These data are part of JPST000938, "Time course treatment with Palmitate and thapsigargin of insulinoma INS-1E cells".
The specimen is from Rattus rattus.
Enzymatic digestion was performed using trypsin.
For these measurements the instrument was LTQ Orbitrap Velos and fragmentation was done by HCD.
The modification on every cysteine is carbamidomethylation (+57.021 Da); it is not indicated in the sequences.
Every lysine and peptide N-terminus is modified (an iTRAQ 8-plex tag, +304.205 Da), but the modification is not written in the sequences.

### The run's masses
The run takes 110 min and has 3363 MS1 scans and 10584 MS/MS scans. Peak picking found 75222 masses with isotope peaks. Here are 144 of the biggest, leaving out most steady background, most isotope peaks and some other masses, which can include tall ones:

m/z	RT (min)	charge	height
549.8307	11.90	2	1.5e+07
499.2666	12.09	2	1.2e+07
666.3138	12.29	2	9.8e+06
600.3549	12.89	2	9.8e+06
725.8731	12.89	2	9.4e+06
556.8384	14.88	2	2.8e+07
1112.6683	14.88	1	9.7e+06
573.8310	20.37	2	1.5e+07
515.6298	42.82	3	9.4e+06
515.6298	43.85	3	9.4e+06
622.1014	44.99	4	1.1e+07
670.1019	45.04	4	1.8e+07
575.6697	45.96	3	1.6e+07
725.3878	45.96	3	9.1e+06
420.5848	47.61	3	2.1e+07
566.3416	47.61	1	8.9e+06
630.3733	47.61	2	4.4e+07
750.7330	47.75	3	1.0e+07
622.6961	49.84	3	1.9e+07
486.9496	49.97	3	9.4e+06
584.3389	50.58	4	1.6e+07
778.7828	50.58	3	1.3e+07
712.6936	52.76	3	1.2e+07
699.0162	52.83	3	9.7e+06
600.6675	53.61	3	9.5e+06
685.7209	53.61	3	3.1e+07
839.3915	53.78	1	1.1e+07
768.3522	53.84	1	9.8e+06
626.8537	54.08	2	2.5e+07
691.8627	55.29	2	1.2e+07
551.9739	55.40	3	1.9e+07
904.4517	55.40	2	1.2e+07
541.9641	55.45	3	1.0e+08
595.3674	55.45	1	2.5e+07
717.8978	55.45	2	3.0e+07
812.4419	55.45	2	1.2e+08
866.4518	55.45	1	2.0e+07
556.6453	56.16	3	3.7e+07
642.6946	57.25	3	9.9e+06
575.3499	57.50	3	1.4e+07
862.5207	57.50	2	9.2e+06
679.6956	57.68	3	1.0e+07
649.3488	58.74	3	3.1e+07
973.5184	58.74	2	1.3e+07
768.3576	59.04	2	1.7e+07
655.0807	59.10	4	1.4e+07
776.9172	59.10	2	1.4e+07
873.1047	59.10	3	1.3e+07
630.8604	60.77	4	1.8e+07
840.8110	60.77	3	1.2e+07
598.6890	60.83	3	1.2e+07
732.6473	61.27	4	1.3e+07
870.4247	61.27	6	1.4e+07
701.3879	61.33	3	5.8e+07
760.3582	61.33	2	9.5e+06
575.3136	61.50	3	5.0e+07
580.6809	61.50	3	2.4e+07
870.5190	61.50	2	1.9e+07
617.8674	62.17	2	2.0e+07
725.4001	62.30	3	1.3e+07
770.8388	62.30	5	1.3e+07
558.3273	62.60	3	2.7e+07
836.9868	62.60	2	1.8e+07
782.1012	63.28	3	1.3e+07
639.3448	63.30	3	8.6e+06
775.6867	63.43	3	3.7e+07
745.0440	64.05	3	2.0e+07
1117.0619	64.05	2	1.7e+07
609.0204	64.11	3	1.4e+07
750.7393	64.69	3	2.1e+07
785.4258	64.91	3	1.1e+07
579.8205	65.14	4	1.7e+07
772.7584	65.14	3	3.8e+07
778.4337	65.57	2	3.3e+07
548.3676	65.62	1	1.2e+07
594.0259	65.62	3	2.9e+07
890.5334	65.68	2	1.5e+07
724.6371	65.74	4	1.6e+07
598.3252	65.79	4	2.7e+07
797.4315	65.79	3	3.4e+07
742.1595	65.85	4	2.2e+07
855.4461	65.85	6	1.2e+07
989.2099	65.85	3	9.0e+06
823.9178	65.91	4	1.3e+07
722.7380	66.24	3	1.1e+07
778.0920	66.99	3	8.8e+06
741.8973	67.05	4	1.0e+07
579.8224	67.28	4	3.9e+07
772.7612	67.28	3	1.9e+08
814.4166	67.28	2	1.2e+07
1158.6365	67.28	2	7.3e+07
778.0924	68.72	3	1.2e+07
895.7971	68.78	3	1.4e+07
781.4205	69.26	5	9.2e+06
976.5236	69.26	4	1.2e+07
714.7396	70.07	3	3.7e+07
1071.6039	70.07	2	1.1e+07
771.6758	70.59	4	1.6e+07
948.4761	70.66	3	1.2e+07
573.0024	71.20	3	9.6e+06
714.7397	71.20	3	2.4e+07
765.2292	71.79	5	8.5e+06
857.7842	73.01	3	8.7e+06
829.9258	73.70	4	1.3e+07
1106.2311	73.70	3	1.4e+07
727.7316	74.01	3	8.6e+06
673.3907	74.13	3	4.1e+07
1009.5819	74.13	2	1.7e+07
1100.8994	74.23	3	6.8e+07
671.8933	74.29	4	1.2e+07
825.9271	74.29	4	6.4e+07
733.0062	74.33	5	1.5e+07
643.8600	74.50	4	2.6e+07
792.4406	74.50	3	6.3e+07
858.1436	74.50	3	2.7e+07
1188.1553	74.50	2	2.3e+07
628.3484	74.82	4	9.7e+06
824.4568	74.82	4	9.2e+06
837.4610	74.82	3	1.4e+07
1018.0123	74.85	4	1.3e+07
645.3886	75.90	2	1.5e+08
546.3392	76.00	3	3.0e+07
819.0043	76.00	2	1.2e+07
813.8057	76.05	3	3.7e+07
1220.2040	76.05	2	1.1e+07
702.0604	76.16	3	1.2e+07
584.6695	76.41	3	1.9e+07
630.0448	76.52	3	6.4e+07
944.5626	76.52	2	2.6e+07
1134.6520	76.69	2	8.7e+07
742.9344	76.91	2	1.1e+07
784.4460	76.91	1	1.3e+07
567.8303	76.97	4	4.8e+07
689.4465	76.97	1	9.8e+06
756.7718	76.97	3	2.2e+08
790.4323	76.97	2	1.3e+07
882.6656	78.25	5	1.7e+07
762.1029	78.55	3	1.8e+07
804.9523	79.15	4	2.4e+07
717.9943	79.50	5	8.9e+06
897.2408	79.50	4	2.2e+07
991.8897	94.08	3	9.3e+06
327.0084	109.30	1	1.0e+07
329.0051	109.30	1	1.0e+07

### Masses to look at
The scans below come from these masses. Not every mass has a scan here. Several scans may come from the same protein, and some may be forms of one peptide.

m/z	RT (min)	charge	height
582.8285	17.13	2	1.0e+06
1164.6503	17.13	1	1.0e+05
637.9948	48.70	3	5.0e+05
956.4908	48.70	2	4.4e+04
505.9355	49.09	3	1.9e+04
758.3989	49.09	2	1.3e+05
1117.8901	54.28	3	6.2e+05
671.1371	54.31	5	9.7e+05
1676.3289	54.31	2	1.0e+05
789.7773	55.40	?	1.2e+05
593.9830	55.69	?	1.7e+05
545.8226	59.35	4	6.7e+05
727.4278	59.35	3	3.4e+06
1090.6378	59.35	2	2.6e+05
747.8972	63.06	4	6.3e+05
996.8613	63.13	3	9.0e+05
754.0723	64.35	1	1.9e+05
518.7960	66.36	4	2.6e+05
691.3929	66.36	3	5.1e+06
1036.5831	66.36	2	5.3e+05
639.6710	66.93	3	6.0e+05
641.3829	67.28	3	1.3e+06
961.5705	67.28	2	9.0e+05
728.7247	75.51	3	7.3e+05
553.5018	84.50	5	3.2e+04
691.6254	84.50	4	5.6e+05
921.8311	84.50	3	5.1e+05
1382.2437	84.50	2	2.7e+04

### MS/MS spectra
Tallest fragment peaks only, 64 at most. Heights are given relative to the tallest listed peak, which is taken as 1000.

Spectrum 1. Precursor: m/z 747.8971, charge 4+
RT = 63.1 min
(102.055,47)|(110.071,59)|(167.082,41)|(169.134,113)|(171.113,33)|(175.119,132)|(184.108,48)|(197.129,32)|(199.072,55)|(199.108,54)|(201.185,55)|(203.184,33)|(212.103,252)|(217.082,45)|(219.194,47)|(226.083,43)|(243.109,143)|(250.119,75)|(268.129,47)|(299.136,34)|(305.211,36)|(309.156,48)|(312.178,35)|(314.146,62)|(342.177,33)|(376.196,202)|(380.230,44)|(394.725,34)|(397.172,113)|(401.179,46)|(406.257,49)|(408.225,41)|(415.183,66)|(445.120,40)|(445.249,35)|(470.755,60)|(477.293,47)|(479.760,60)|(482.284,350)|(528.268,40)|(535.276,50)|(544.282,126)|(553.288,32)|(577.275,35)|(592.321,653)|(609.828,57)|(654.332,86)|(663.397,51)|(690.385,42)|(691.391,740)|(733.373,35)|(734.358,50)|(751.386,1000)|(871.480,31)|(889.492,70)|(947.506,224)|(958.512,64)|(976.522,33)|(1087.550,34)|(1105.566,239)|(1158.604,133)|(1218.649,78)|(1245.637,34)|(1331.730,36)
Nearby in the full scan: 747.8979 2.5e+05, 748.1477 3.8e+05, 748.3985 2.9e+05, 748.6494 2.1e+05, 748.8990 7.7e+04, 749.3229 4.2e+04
Candidate: TADVPTSELLVNQASPNPVPGDGLHR, very high, 99%
Peak identities: E immonium = 102.055, H immonium = 110.071, internal-VP-CO = 169.134, internal-GL = 171.113, y1 = 175.119, internal-PN-CO = 184.108, internal-VP = 197.129, internal-SE-H2O = 199.072, internal-PT = 199.108, internal-PN = 212.103, internal-SE = 217.082, internal-NQ = 243.109, internal-SPN = 299.136, intact tag = 305.211, internal-PNP = 309.156, y2 = 312.178, internal-NQA = 314.146, internal-VNQ = 342.177, y7(2+) = 376.196, internal-NQAS = 401.179, b1 = 406.257, internal-PNPV = 408.225, internal-PTSE = 415.183, b2 = 477.293, y4 = 482.284, internal-PTSEL = 528.268, y16(3+) = 553.288, internal-PGDGLH = 577.275, b3 = 592.321, y6 = 654.332, a4 = 663.397, b4 = 691.391, y7-H2O = 733.373, y7 = 751.386, b6-H2O = 871.480, b6 = 889.492, y9 = 947.506, b7-H2O = 958.512, b7 = 976.522, b8-H2O = 1087.550, b8 = 1105.566, y11 = 1158.604, b9 = 1218.649, y12 = 1245.637, b10 = 1331.730

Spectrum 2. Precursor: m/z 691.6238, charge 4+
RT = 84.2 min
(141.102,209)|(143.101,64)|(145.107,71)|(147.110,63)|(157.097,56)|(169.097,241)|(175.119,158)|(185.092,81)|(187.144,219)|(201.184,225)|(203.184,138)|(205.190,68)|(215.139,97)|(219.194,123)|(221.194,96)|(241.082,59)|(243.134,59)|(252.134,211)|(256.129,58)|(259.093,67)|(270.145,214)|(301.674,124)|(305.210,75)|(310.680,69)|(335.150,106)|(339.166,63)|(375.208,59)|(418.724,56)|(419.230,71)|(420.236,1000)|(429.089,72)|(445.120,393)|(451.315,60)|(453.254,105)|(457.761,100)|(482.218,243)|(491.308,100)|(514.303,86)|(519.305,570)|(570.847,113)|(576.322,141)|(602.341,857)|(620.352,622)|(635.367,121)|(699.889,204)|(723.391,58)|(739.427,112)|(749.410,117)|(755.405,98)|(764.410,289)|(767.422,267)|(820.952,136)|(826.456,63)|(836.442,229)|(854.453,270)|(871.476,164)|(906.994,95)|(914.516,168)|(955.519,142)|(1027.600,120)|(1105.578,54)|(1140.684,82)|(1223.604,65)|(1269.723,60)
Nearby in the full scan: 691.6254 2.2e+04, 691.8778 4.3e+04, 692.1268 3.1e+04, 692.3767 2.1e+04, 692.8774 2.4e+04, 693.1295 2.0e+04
Candidate: DVTFSPATIEEELIKFCR, very high, 99%
Peak identities: internal-PA-CO = 141.102, internal-SP-CO = 157.097, internal-PA = 169.097, y1 = 175.119, internal-SP = 185.092, internal-TI-CO = 187.144, internal-TI = 215.139, internal-EE-H2O = 241.082, internal-IE = 243.134, internal-PAT-H2O = 252.134, internal-SPA = 256.129, internal-EE = 259.093, internal-PAT = 270.145, intact tag = 305.210, y2 = 335.150, b1 = 420.236, y4(2+) = 457.761, y3 = 482.218, a2 = 491.308, y5(2+) = 514.303, b2 = 519.305, y6(2+) = 570.847, b3-H2O = 602.341, b3 = 620.352, y7(2+) = 635.367, y8(2+) = 699.889, a4 = 739.427, b4-H2O = 749.410, y9-H2O(2+) = 755.405, y9(2+) = 764.410, b4 = 767.422, y10(2+) = 820.952, a5 = 826.456, b5-H2O = 836.442, b5 = 854.453, y11(2+) = 871.476, y12(2+) = 906.994, y4 = 914.516, y13(2+) = 955.519, y5 = 1027.600, b8-H2O = 1105.578, y6 = 1140.684, y7 = 1269.723

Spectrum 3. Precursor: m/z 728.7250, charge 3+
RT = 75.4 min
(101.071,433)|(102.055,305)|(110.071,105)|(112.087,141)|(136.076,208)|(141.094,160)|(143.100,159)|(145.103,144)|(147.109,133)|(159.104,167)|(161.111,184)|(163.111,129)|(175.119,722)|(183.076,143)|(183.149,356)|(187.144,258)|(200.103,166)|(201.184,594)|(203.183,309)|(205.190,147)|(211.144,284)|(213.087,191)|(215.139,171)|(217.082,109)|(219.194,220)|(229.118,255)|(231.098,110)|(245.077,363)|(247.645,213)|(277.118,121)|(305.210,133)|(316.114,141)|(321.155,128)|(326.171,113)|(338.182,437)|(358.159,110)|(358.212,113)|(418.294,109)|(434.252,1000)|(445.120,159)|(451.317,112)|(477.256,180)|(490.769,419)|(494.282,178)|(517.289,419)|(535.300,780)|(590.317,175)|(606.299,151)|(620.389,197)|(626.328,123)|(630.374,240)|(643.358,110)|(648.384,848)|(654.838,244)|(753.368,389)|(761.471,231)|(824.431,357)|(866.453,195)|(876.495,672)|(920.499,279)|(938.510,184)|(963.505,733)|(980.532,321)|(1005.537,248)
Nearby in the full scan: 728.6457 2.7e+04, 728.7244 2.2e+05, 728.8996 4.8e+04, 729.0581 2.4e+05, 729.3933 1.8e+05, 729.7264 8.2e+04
Candidate: ETLLDEAQPLFERYR, very high, 99%
Peak identities: Q immonium = 101.071, E immonium = 102.055, R-NH3 immonium = 112.087, Y immonium = 136.076, y1 = 175.119, internal-PL-CO = 183.149, internal-TL-CO = 187.144, internal-AQ = 200.103, internal-PL = 211.144, internal-TL = 215.139, internal-DE-CO = 217.082, internal-LD = 229.118, internal-DE = 245.077, y3(2+) = 247.645, internal-FE = 277.118, intact tag = 305.210, internal-DEA = 316.114, y2-NH3 = 321.155, y2 = 338.182, internal-LDE = 358.159, internal-PLF = 358.212, b1 = 434.252, y3-NH3 = 477.256, y7(2+) = 490.769, y3 = 494.282, b2-H2O = 517.289, b2 = 535.300, y9(2+) = 590.317, y4-NH3 = 606.299, a3 = 620.389, b3-H2O = 630.374, internal-PLFER = 643.358, b3 = 648.384, y10(2+) = 654.838, y5-NH3 = 753.368, b4 = 761.471, y6-NH3 = 866.453, b5 = 876.495, y7-NH3 = 963.505, y7 = 980.532, b6 = 1005.537

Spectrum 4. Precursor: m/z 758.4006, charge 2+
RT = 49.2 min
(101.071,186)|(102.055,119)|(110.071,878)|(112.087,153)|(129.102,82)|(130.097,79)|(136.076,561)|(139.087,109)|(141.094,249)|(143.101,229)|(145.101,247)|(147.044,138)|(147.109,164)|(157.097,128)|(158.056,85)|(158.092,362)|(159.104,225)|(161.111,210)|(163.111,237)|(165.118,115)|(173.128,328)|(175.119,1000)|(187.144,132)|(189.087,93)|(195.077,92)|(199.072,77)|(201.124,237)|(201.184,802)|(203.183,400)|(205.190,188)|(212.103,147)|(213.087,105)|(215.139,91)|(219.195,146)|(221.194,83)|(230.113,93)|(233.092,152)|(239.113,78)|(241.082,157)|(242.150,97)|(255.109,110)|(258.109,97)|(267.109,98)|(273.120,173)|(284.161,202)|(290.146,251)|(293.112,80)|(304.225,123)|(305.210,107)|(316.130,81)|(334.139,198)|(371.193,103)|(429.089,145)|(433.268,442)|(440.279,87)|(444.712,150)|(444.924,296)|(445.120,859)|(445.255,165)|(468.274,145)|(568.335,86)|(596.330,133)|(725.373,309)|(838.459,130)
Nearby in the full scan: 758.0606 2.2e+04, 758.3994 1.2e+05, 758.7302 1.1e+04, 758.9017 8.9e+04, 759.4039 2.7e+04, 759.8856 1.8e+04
Candidate: YSTISLQEDR, high, 90%
Peak identities: Q immonium = 101.071, E immonium = 102.055, R-NH3 immonium = 112.087, Y immonium = 136.076, y1-NH3 = 158.092, y1 = 175.119, y2-NH3 = 273.120, y2 = 290.146, intact tag = 305.210, a1 = 440.279, b1 = 468.274, b5-H2O = 838.459

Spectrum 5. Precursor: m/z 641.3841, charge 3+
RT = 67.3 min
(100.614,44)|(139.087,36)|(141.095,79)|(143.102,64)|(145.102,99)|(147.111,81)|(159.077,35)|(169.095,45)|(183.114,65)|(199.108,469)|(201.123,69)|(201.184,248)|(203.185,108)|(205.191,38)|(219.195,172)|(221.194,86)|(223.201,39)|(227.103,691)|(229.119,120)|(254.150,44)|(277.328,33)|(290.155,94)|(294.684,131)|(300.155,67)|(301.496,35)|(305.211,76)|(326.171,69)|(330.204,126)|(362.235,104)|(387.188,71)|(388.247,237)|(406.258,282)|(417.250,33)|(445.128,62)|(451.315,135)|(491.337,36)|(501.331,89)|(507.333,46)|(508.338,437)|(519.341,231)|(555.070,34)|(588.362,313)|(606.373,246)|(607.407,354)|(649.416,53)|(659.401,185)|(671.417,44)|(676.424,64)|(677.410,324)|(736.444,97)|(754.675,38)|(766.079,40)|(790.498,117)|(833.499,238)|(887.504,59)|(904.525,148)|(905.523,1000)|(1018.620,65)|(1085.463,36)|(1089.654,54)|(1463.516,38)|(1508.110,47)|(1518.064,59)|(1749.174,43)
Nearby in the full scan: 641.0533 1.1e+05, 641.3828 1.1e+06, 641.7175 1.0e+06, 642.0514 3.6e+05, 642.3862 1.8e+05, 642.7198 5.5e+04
Candidate: TISALDLAPEVGK, very high, 99%
Peak identities: internal-SA = 159.077, internal-AP = 169.095, internal-IS-H2O = 183.114, internal-PE-CO = 199.108, internal-IS = 201.123, internal-PE = 227.103, internal-LD = 229.119, internal-ALD = 300.155, intact tag = 305.211, internal-PEV = 326.171, internal-SALD = 387.188, b1 = 406.258, y5(2+) = 417.250, y1 = 451.315, b2-H2O = 501.331, y2 = 508.338, b2 = 519.341, b3-H2O = 588.362, b3 = 606.373, y3 = 607.407, a4 = 649.416, b4-H2O = 659.401, b4 = 677.410, y4 = 736.444, b5 = 790.498, y5 = 833.499, b6-H2O = 887.504, y6 = 904.525, b6 = 905.523, b7 = 1018.620, b8 = 1089.654

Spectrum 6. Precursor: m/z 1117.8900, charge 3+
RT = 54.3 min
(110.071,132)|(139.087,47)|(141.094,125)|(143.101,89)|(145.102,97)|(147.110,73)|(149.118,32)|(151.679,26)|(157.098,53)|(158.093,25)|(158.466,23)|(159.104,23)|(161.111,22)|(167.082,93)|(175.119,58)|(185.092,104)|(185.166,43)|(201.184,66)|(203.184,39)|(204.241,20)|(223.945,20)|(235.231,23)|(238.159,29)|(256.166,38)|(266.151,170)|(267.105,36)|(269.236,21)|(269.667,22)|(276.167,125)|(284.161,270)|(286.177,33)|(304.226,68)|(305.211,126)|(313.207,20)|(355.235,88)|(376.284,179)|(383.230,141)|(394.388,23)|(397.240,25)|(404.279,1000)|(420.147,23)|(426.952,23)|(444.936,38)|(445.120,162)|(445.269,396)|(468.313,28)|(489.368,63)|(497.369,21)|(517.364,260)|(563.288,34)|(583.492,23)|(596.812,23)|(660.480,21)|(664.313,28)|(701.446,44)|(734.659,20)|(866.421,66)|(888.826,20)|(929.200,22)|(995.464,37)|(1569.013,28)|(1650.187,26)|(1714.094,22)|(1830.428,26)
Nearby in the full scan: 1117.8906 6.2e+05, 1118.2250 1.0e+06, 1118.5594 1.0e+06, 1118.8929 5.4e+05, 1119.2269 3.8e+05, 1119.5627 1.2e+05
Candidate: VIPSVVIEPASNHEGEEHQETTTGTETR, high, 90%
Peak identities: H immonium = 110.071, internal-PS-CO = 157.098, y1-NH3 = 158.093, internal-PS-H2O = 167.082, y1 = 175.119, internal-PS = 185.092, internal-PSV-H2O = 266.151, internal-HE = 267.105, y2 = 276.167, internal-PSV = 284.161, internal-SVV = 286.177, intact tag = 305.211, a1 = 376.284, internal-PSVV = 383.230, internal-IPSV = 397.240, b1 = 404.279, a2 = 489.368, b2 = 517.364, y5 = 563.288, y6 = 664.313, b4 = 701.446, y8 = 866.421, y9 = 995.464

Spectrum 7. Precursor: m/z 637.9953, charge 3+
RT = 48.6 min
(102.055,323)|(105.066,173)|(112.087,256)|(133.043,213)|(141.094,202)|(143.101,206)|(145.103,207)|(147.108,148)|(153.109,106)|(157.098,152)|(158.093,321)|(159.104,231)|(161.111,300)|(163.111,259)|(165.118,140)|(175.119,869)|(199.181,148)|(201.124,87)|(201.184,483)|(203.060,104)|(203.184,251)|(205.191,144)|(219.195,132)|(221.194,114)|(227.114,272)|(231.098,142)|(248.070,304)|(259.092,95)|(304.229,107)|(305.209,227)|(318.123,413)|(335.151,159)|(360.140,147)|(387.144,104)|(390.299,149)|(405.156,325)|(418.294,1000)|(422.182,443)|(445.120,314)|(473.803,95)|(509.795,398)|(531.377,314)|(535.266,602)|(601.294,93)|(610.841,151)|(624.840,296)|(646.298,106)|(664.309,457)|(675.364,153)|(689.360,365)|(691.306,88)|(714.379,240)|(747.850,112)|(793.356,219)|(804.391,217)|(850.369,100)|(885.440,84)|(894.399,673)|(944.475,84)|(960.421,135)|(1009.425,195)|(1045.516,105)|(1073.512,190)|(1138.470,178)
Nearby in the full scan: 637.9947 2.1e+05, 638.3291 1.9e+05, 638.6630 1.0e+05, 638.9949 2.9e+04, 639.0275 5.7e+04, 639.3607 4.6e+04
Candidate: ILSREDTEEISCR, very high, 99%
Peak identities: E immonium = 102.055, R-NH3 immonium = 112.087, C(cam) immonium = 133.043, y1-NH3 = 158.093, y1 = 175.119, internal-LS = 201.124, internal-TE = 231.098, internal-SC = 248.070, internal-EE = 259.092, intact tag = 305.209, y2-NH3 = 318.123, y2 = 335.151, internal-TEE = 360.140, a1 = 390.299, y3-NH3 = 405.156, b1 = 418.294, y3 = 422.182, b6(2+) = 509.795, b2 = 531.377, y4 = 535.266, b8(2+) = 624.840, y5-H2O = 646.298, y5 = 664.309, b9(2+) = 689.360, y11(2+) = 691.306, y12(2+) = 747.850, y6 = 793.356, y7 = 894.399, y8 = 1009.425, y9 = 1138.470

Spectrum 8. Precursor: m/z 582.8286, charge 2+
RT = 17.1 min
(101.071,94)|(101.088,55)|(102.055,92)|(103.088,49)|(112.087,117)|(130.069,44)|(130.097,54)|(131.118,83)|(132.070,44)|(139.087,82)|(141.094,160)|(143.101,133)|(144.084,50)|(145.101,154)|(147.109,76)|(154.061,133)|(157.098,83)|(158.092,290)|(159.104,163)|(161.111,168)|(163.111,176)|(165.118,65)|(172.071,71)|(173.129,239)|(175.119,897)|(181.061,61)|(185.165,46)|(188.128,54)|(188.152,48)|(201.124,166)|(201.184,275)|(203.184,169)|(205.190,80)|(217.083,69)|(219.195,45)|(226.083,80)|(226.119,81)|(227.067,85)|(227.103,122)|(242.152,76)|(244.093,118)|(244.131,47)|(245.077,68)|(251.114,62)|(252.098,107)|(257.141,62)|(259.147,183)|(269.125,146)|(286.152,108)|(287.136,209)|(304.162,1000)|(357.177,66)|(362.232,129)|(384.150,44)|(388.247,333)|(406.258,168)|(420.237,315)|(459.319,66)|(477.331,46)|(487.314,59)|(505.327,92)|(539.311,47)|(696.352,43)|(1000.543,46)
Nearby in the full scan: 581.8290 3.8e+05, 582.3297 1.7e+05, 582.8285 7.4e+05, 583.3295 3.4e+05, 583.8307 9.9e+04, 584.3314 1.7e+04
Candidate: TVLQDER, very high, 98%
Peak identities: Q immonium = 101.071, E immonium = 102.055, R-NH3 immonium = 112.087, y1-NH3 = 158.092, y1 = 175.119, y2-H2O = 286.152, y2-NH3 = 287.136, y2 = 304.162, internal-LQD = 357.177, b1 = 406.258, a2 = 477.331, b2-H2O = 487.314, b2 = 505.327

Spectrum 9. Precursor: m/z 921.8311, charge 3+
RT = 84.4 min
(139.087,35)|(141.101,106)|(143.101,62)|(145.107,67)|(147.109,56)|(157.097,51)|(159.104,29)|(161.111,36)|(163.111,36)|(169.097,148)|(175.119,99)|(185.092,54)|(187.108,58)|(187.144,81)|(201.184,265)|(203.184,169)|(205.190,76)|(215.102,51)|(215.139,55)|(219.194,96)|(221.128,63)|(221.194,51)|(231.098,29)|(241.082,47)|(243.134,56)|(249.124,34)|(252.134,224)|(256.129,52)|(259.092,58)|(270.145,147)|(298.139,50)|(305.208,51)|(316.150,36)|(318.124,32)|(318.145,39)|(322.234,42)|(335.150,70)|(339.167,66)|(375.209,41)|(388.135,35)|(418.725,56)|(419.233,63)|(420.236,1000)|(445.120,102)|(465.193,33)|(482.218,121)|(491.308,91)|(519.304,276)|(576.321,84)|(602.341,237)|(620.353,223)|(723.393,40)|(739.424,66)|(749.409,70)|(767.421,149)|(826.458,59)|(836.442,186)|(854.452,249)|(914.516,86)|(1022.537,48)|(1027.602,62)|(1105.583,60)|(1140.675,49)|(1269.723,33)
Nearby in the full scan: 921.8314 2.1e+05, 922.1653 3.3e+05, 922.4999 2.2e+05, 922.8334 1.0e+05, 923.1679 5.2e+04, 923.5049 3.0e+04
The same neutral mass as scan 2, in a different charge state and at about the same time. The peaks in common include scan 2's b5, y1, y2, y3, y4, y5, y6 and y7.
Candidate: DVTFSPATIEEELIKFCR, very high, 99%
Peak identities: internal-PA-CO = 141.101, internal-SP-CO = 157.097, internal-PA = 169.097, y1 = 175.119, internal-SP = 185.092, internal-TI-CO = 187.144, internal-TI = 215.139, internal-TF-CO = 221.128, internal-EE-CO = 231.098, internal-EE-H2O = 241.082, internal-IE = 243.134, internal-TF = 249.124, internal-PAT-H2O = 252.134, internal-SPA = 256.129, internal-EE = 259.092, internal-PAT = 270.145, intact tag = 305.208, y2-NH3 = 318.124, y2 = 335.150, internal-EEE = 388.135, b1 = 420.236, y3-NH3 = 465.193, y3 = 482.218, a2 = 491.308, b2 = 519.304, b3-H2O = 602.341, b3 = 620.353, a4 = 739.424, b4-H2O = 749.409, b4 = 767.421, a5 = 826.458, b5-H2O = 836.442, b5 = 854.452, y4 = 914.516, b7 = 1022.537, y5 = 1027.602, b8-H2O = 1105.583, y6 = 1140.675, y7 = 1269.723

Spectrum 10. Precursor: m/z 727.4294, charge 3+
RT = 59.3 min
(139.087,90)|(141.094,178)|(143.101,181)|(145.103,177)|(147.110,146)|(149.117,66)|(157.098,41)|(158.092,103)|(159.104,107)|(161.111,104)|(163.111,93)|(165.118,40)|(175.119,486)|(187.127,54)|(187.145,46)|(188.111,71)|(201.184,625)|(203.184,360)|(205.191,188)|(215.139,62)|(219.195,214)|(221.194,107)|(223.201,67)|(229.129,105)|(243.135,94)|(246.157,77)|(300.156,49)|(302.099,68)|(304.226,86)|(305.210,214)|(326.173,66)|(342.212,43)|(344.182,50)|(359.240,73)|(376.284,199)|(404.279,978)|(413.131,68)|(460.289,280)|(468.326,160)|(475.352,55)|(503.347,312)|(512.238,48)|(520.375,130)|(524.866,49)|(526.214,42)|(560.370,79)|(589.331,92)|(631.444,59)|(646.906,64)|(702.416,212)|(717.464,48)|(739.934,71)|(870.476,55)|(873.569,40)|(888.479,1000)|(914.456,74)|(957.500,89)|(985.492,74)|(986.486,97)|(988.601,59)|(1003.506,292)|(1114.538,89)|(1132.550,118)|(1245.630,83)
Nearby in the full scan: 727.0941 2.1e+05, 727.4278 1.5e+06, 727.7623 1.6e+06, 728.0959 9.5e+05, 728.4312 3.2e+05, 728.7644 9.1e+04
Candidate: VVKLEN[+0.9840]GEIETIAR, very high, 99%
Peak identities: y1-NH3 = 158.092, y1 = 175.119, internal-TI-CO = 187.145, internal-TI = 215.139, y2-NH3 = 229.129, internal-LE = 243.135, y2 = 246.157, internal-GEI = 300.156, internal-EN[+0.9840]G = 302.099, intact tag = 305.210, internal-IET-H2O = 326.173, y3-NH3 = 342.212, internal-IET = 344.182, y3 = 359.240, a1 = 376.284, b1 = 404.279, y4 = 460.289, b3(2+) = 468.326, a2 = 475.352, b2 = 503.347, b4(2+) = 524.866, y5 = 589.331, b6(2+) = 646.906, y6 = 702.416, b8(2+) = 739.934, y8-H2O = 870.476, y8 = 888.479, y9-H2O = 985.492, y9-NH3 = 986.486, y9 = 1003.506, y10-H2O = 1114.538, y10 = 1132.550, y11 = 1245.630

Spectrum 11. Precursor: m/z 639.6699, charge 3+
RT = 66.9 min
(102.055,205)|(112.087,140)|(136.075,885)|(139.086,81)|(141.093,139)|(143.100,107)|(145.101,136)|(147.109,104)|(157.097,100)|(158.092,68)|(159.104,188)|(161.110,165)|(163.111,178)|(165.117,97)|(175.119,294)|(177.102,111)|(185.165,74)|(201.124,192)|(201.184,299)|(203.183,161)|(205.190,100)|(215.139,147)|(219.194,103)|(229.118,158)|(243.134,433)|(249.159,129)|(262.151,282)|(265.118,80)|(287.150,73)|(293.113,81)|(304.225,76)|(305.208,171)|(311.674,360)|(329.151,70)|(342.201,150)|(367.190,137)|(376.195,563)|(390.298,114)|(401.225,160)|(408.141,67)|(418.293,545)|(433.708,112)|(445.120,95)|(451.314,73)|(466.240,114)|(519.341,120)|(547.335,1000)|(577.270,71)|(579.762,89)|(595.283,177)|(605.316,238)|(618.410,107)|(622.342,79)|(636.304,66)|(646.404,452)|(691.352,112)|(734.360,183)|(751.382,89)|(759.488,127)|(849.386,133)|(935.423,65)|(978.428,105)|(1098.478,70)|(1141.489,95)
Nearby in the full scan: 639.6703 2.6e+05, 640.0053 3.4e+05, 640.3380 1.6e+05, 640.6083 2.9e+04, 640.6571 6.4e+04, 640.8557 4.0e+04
Candidate: IEVLYEDEGFRSR, very high, 99%
Peak identities: E immonium = 102.055, R-NH3 immonium = 112.087, Y immonium = 136.075, y1-NH3 = 158.092, y1 = 175.119, internal-EV-CO = 201.124, internal-EV = 229.118, y2 = 262.151, internal-YE-CO = 265.118, internal-YE = 293.113, intact tag = 305.208, y5(2+) = 311.674, internal-EVL = 342.201, y6-H2O(2+) = 367.190, y6(2+) = 376.195, a1 = 390.298, y3-NH3 = 401.225, internal-YED = 408.141, b1 = 418.293, y7(2+) = 433.708, a2 = 519.341, b2 = 547.335, y9(2+) = 579.762, y5-NH3 = 605.316, a3 = 618.410, y5 = 622.342, y10(2+) = 636.304, b3 = 646.404, y6-NH3 = 734.360, y6 = 751.382, b4 = 759.488, y7-NH3 = 849.386, y8-NH3 = 978.428, y9-NH3 = 1141.489

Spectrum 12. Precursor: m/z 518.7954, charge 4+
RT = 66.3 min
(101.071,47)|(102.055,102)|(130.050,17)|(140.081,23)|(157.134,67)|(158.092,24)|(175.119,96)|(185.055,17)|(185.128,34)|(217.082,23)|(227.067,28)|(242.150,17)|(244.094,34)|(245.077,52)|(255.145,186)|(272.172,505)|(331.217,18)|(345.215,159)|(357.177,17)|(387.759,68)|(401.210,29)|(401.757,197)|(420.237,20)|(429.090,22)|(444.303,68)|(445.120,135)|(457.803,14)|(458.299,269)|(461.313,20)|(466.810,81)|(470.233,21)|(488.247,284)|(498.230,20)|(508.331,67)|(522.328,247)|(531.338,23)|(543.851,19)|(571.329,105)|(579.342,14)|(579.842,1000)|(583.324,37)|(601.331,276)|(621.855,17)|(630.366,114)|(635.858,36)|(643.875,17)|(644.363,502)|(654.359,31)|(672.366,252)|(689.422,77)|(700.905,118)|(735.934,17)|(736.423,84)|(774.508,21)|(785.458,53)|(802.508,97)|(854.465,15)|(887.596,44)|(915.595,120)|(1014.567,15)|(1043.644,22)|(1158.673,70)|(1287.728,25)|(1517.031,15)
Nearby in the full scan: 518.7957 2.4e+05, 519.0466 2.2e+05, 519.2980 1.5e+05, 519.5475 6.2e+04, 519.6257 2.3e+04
Candidate: RVELLQDELALSEPR, very high, 99%
Peak identities: Q immonium = 101.071, E immonium = 102.055, internal-LA-CO = 157.134, y1-NH3 = 158.092, y1 = 175.119, internal-LA = 185.128, internal-SE = 217.082, internal-DE-H2O = 227.067, internal-LQ = 242.150, internal-QD = 244.094, internal-DE = 245.077, y2-NH3 = 255.145, y2 = 272.172, b3(2+) = 345.215, internal-LQD = 357.177, y3 = 401.210, b4(2+) = 401.757, b5(2+) = 458.299, b1 = 461.313, y4-H2O = 470.233, y4 = 488.247, b6(2+) = 522.328, b7-NH3(2+) = 571.329, b7(2+) = 579.842, y5-H2O = 583.324, y5 = 601.331, b8(2+) = 644.363, y6-H2O = 654.359, y6 = 672.366, b3 = 689.422, b9(2+) = 700.905, b10(2+) = 736.423, a4 = 774.508, y7 = 785.458, b4 = 802.508, a5 = 887.596, b5 = 915.595, b6 = 1043.644, b7 = 1158.673, b8 = 1287.728

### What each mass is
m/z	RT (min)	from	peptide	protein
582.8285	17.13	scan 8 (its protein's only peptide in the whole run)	TVLQDER	Nup188 (rests on one peptide)
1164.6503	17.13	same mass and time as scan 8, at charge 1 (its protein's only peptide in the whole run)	TVLQDER	Nup188 (rests on one peptide)
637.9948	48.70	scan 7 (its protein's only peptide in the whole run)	ILSREDTEEISCR	Bcl10 (rests on one peptide)
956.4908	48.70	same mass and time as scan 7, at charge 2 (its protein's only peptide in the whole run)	ILSREDTEEISCR	Bcl10 (rests on one peptide)
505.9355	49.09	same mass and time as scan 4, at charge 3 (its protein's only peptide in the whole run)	YSTISLQEDR	Hycc2 (rests on one peptide)
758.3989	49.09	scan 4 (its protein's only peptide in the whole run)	YSTISLQEDR	Hycc2 (rests on one peptide)
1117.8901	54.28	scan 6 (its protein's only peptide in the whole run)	VIPSVVIEPASNHEGEEHQETTTGTETR	Amph (rests on one peptide)
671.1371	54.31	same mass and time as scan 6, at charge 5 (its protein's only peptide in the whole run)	VIPSVVIEPASNHEGEEHQETTTGTETR	Amph (rests on one peptide)
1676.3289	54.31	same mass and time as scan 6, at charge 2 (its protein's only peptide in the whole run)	VIPSVVIEPASNHEGEEHQETTTGTETR	Amph (rests on one peptide)
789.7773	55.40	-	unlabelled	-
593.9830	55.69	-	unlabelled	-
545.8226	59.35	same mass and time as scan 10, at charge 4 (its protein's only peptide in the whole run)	VVKLEN[+0.9840]GEIETIAR	Apmap (rests on one peptide)
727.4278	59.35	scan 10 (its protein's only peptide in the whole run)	VVKLEN[+0.9840]GEIETIAR	Apmap (rests on one peptide)
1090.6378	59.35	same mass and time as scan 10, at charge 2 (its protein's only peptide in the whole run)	VVKLEN[+0.9840]GEIETIAR	Apmap (rests on one peptide)
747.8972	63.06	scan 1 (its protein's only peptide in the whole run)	TADVPTSELLVNQASPNPVPGDGLHR	Toe1 (rests on one peptide)
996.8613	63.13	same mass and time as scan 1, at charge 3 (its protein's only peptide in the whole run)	TADVPTSELLVNQASPNPVPGDGLHR	Toe1 (rests on one peptide)
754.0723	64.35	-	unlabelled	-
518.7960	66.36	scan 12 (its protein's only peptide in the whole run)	RVELLQDELALSEPR	Ppp1r21 (rests on one peptide)
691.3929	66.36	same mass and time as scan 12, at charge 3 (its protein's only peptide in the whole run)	RVELLQDELALSEPR	Ppp1r21 (rests on one peptide)
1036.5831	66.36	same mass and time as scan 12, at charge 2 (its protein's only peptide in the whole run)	RVELLQDELALSEPR	Ppp1r21 (rests on one peptide)
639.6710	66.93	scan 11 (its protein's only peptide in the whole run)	IEVLYEDEGFRSR	Psmd1 (rests on one peptide)
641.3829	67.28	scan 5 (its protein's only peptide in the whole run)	TISALDLAPEVGK	Wdr54 (rests on one peptide)
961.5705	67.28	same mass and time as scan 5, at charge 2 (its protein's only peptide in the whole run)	TISALDLAPEVGK	Wdr54 (rests on one peptide)
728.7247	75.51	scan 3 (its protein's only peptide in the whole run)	ETLLDEAQPLFERYR	Dohh (rests on one peptide)
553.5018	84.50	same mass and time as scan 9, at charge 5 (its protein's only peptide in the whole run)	DVTFSPATIEEELIKFCR	Manf (rests on one peptide)
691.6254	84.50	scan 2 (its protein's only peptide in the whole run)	DVTFSPATIEEELIKFCR	Manf (rests on one peptide)
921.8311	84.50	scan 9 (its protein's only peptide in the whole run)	DVTFSPATIEEELIKFCR	Manf (rests on one peptide)
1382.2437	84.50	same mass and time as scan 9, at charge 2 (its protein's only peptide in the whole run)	DVTFSPATIEEELIKFCR	Manf (rests on one peptide)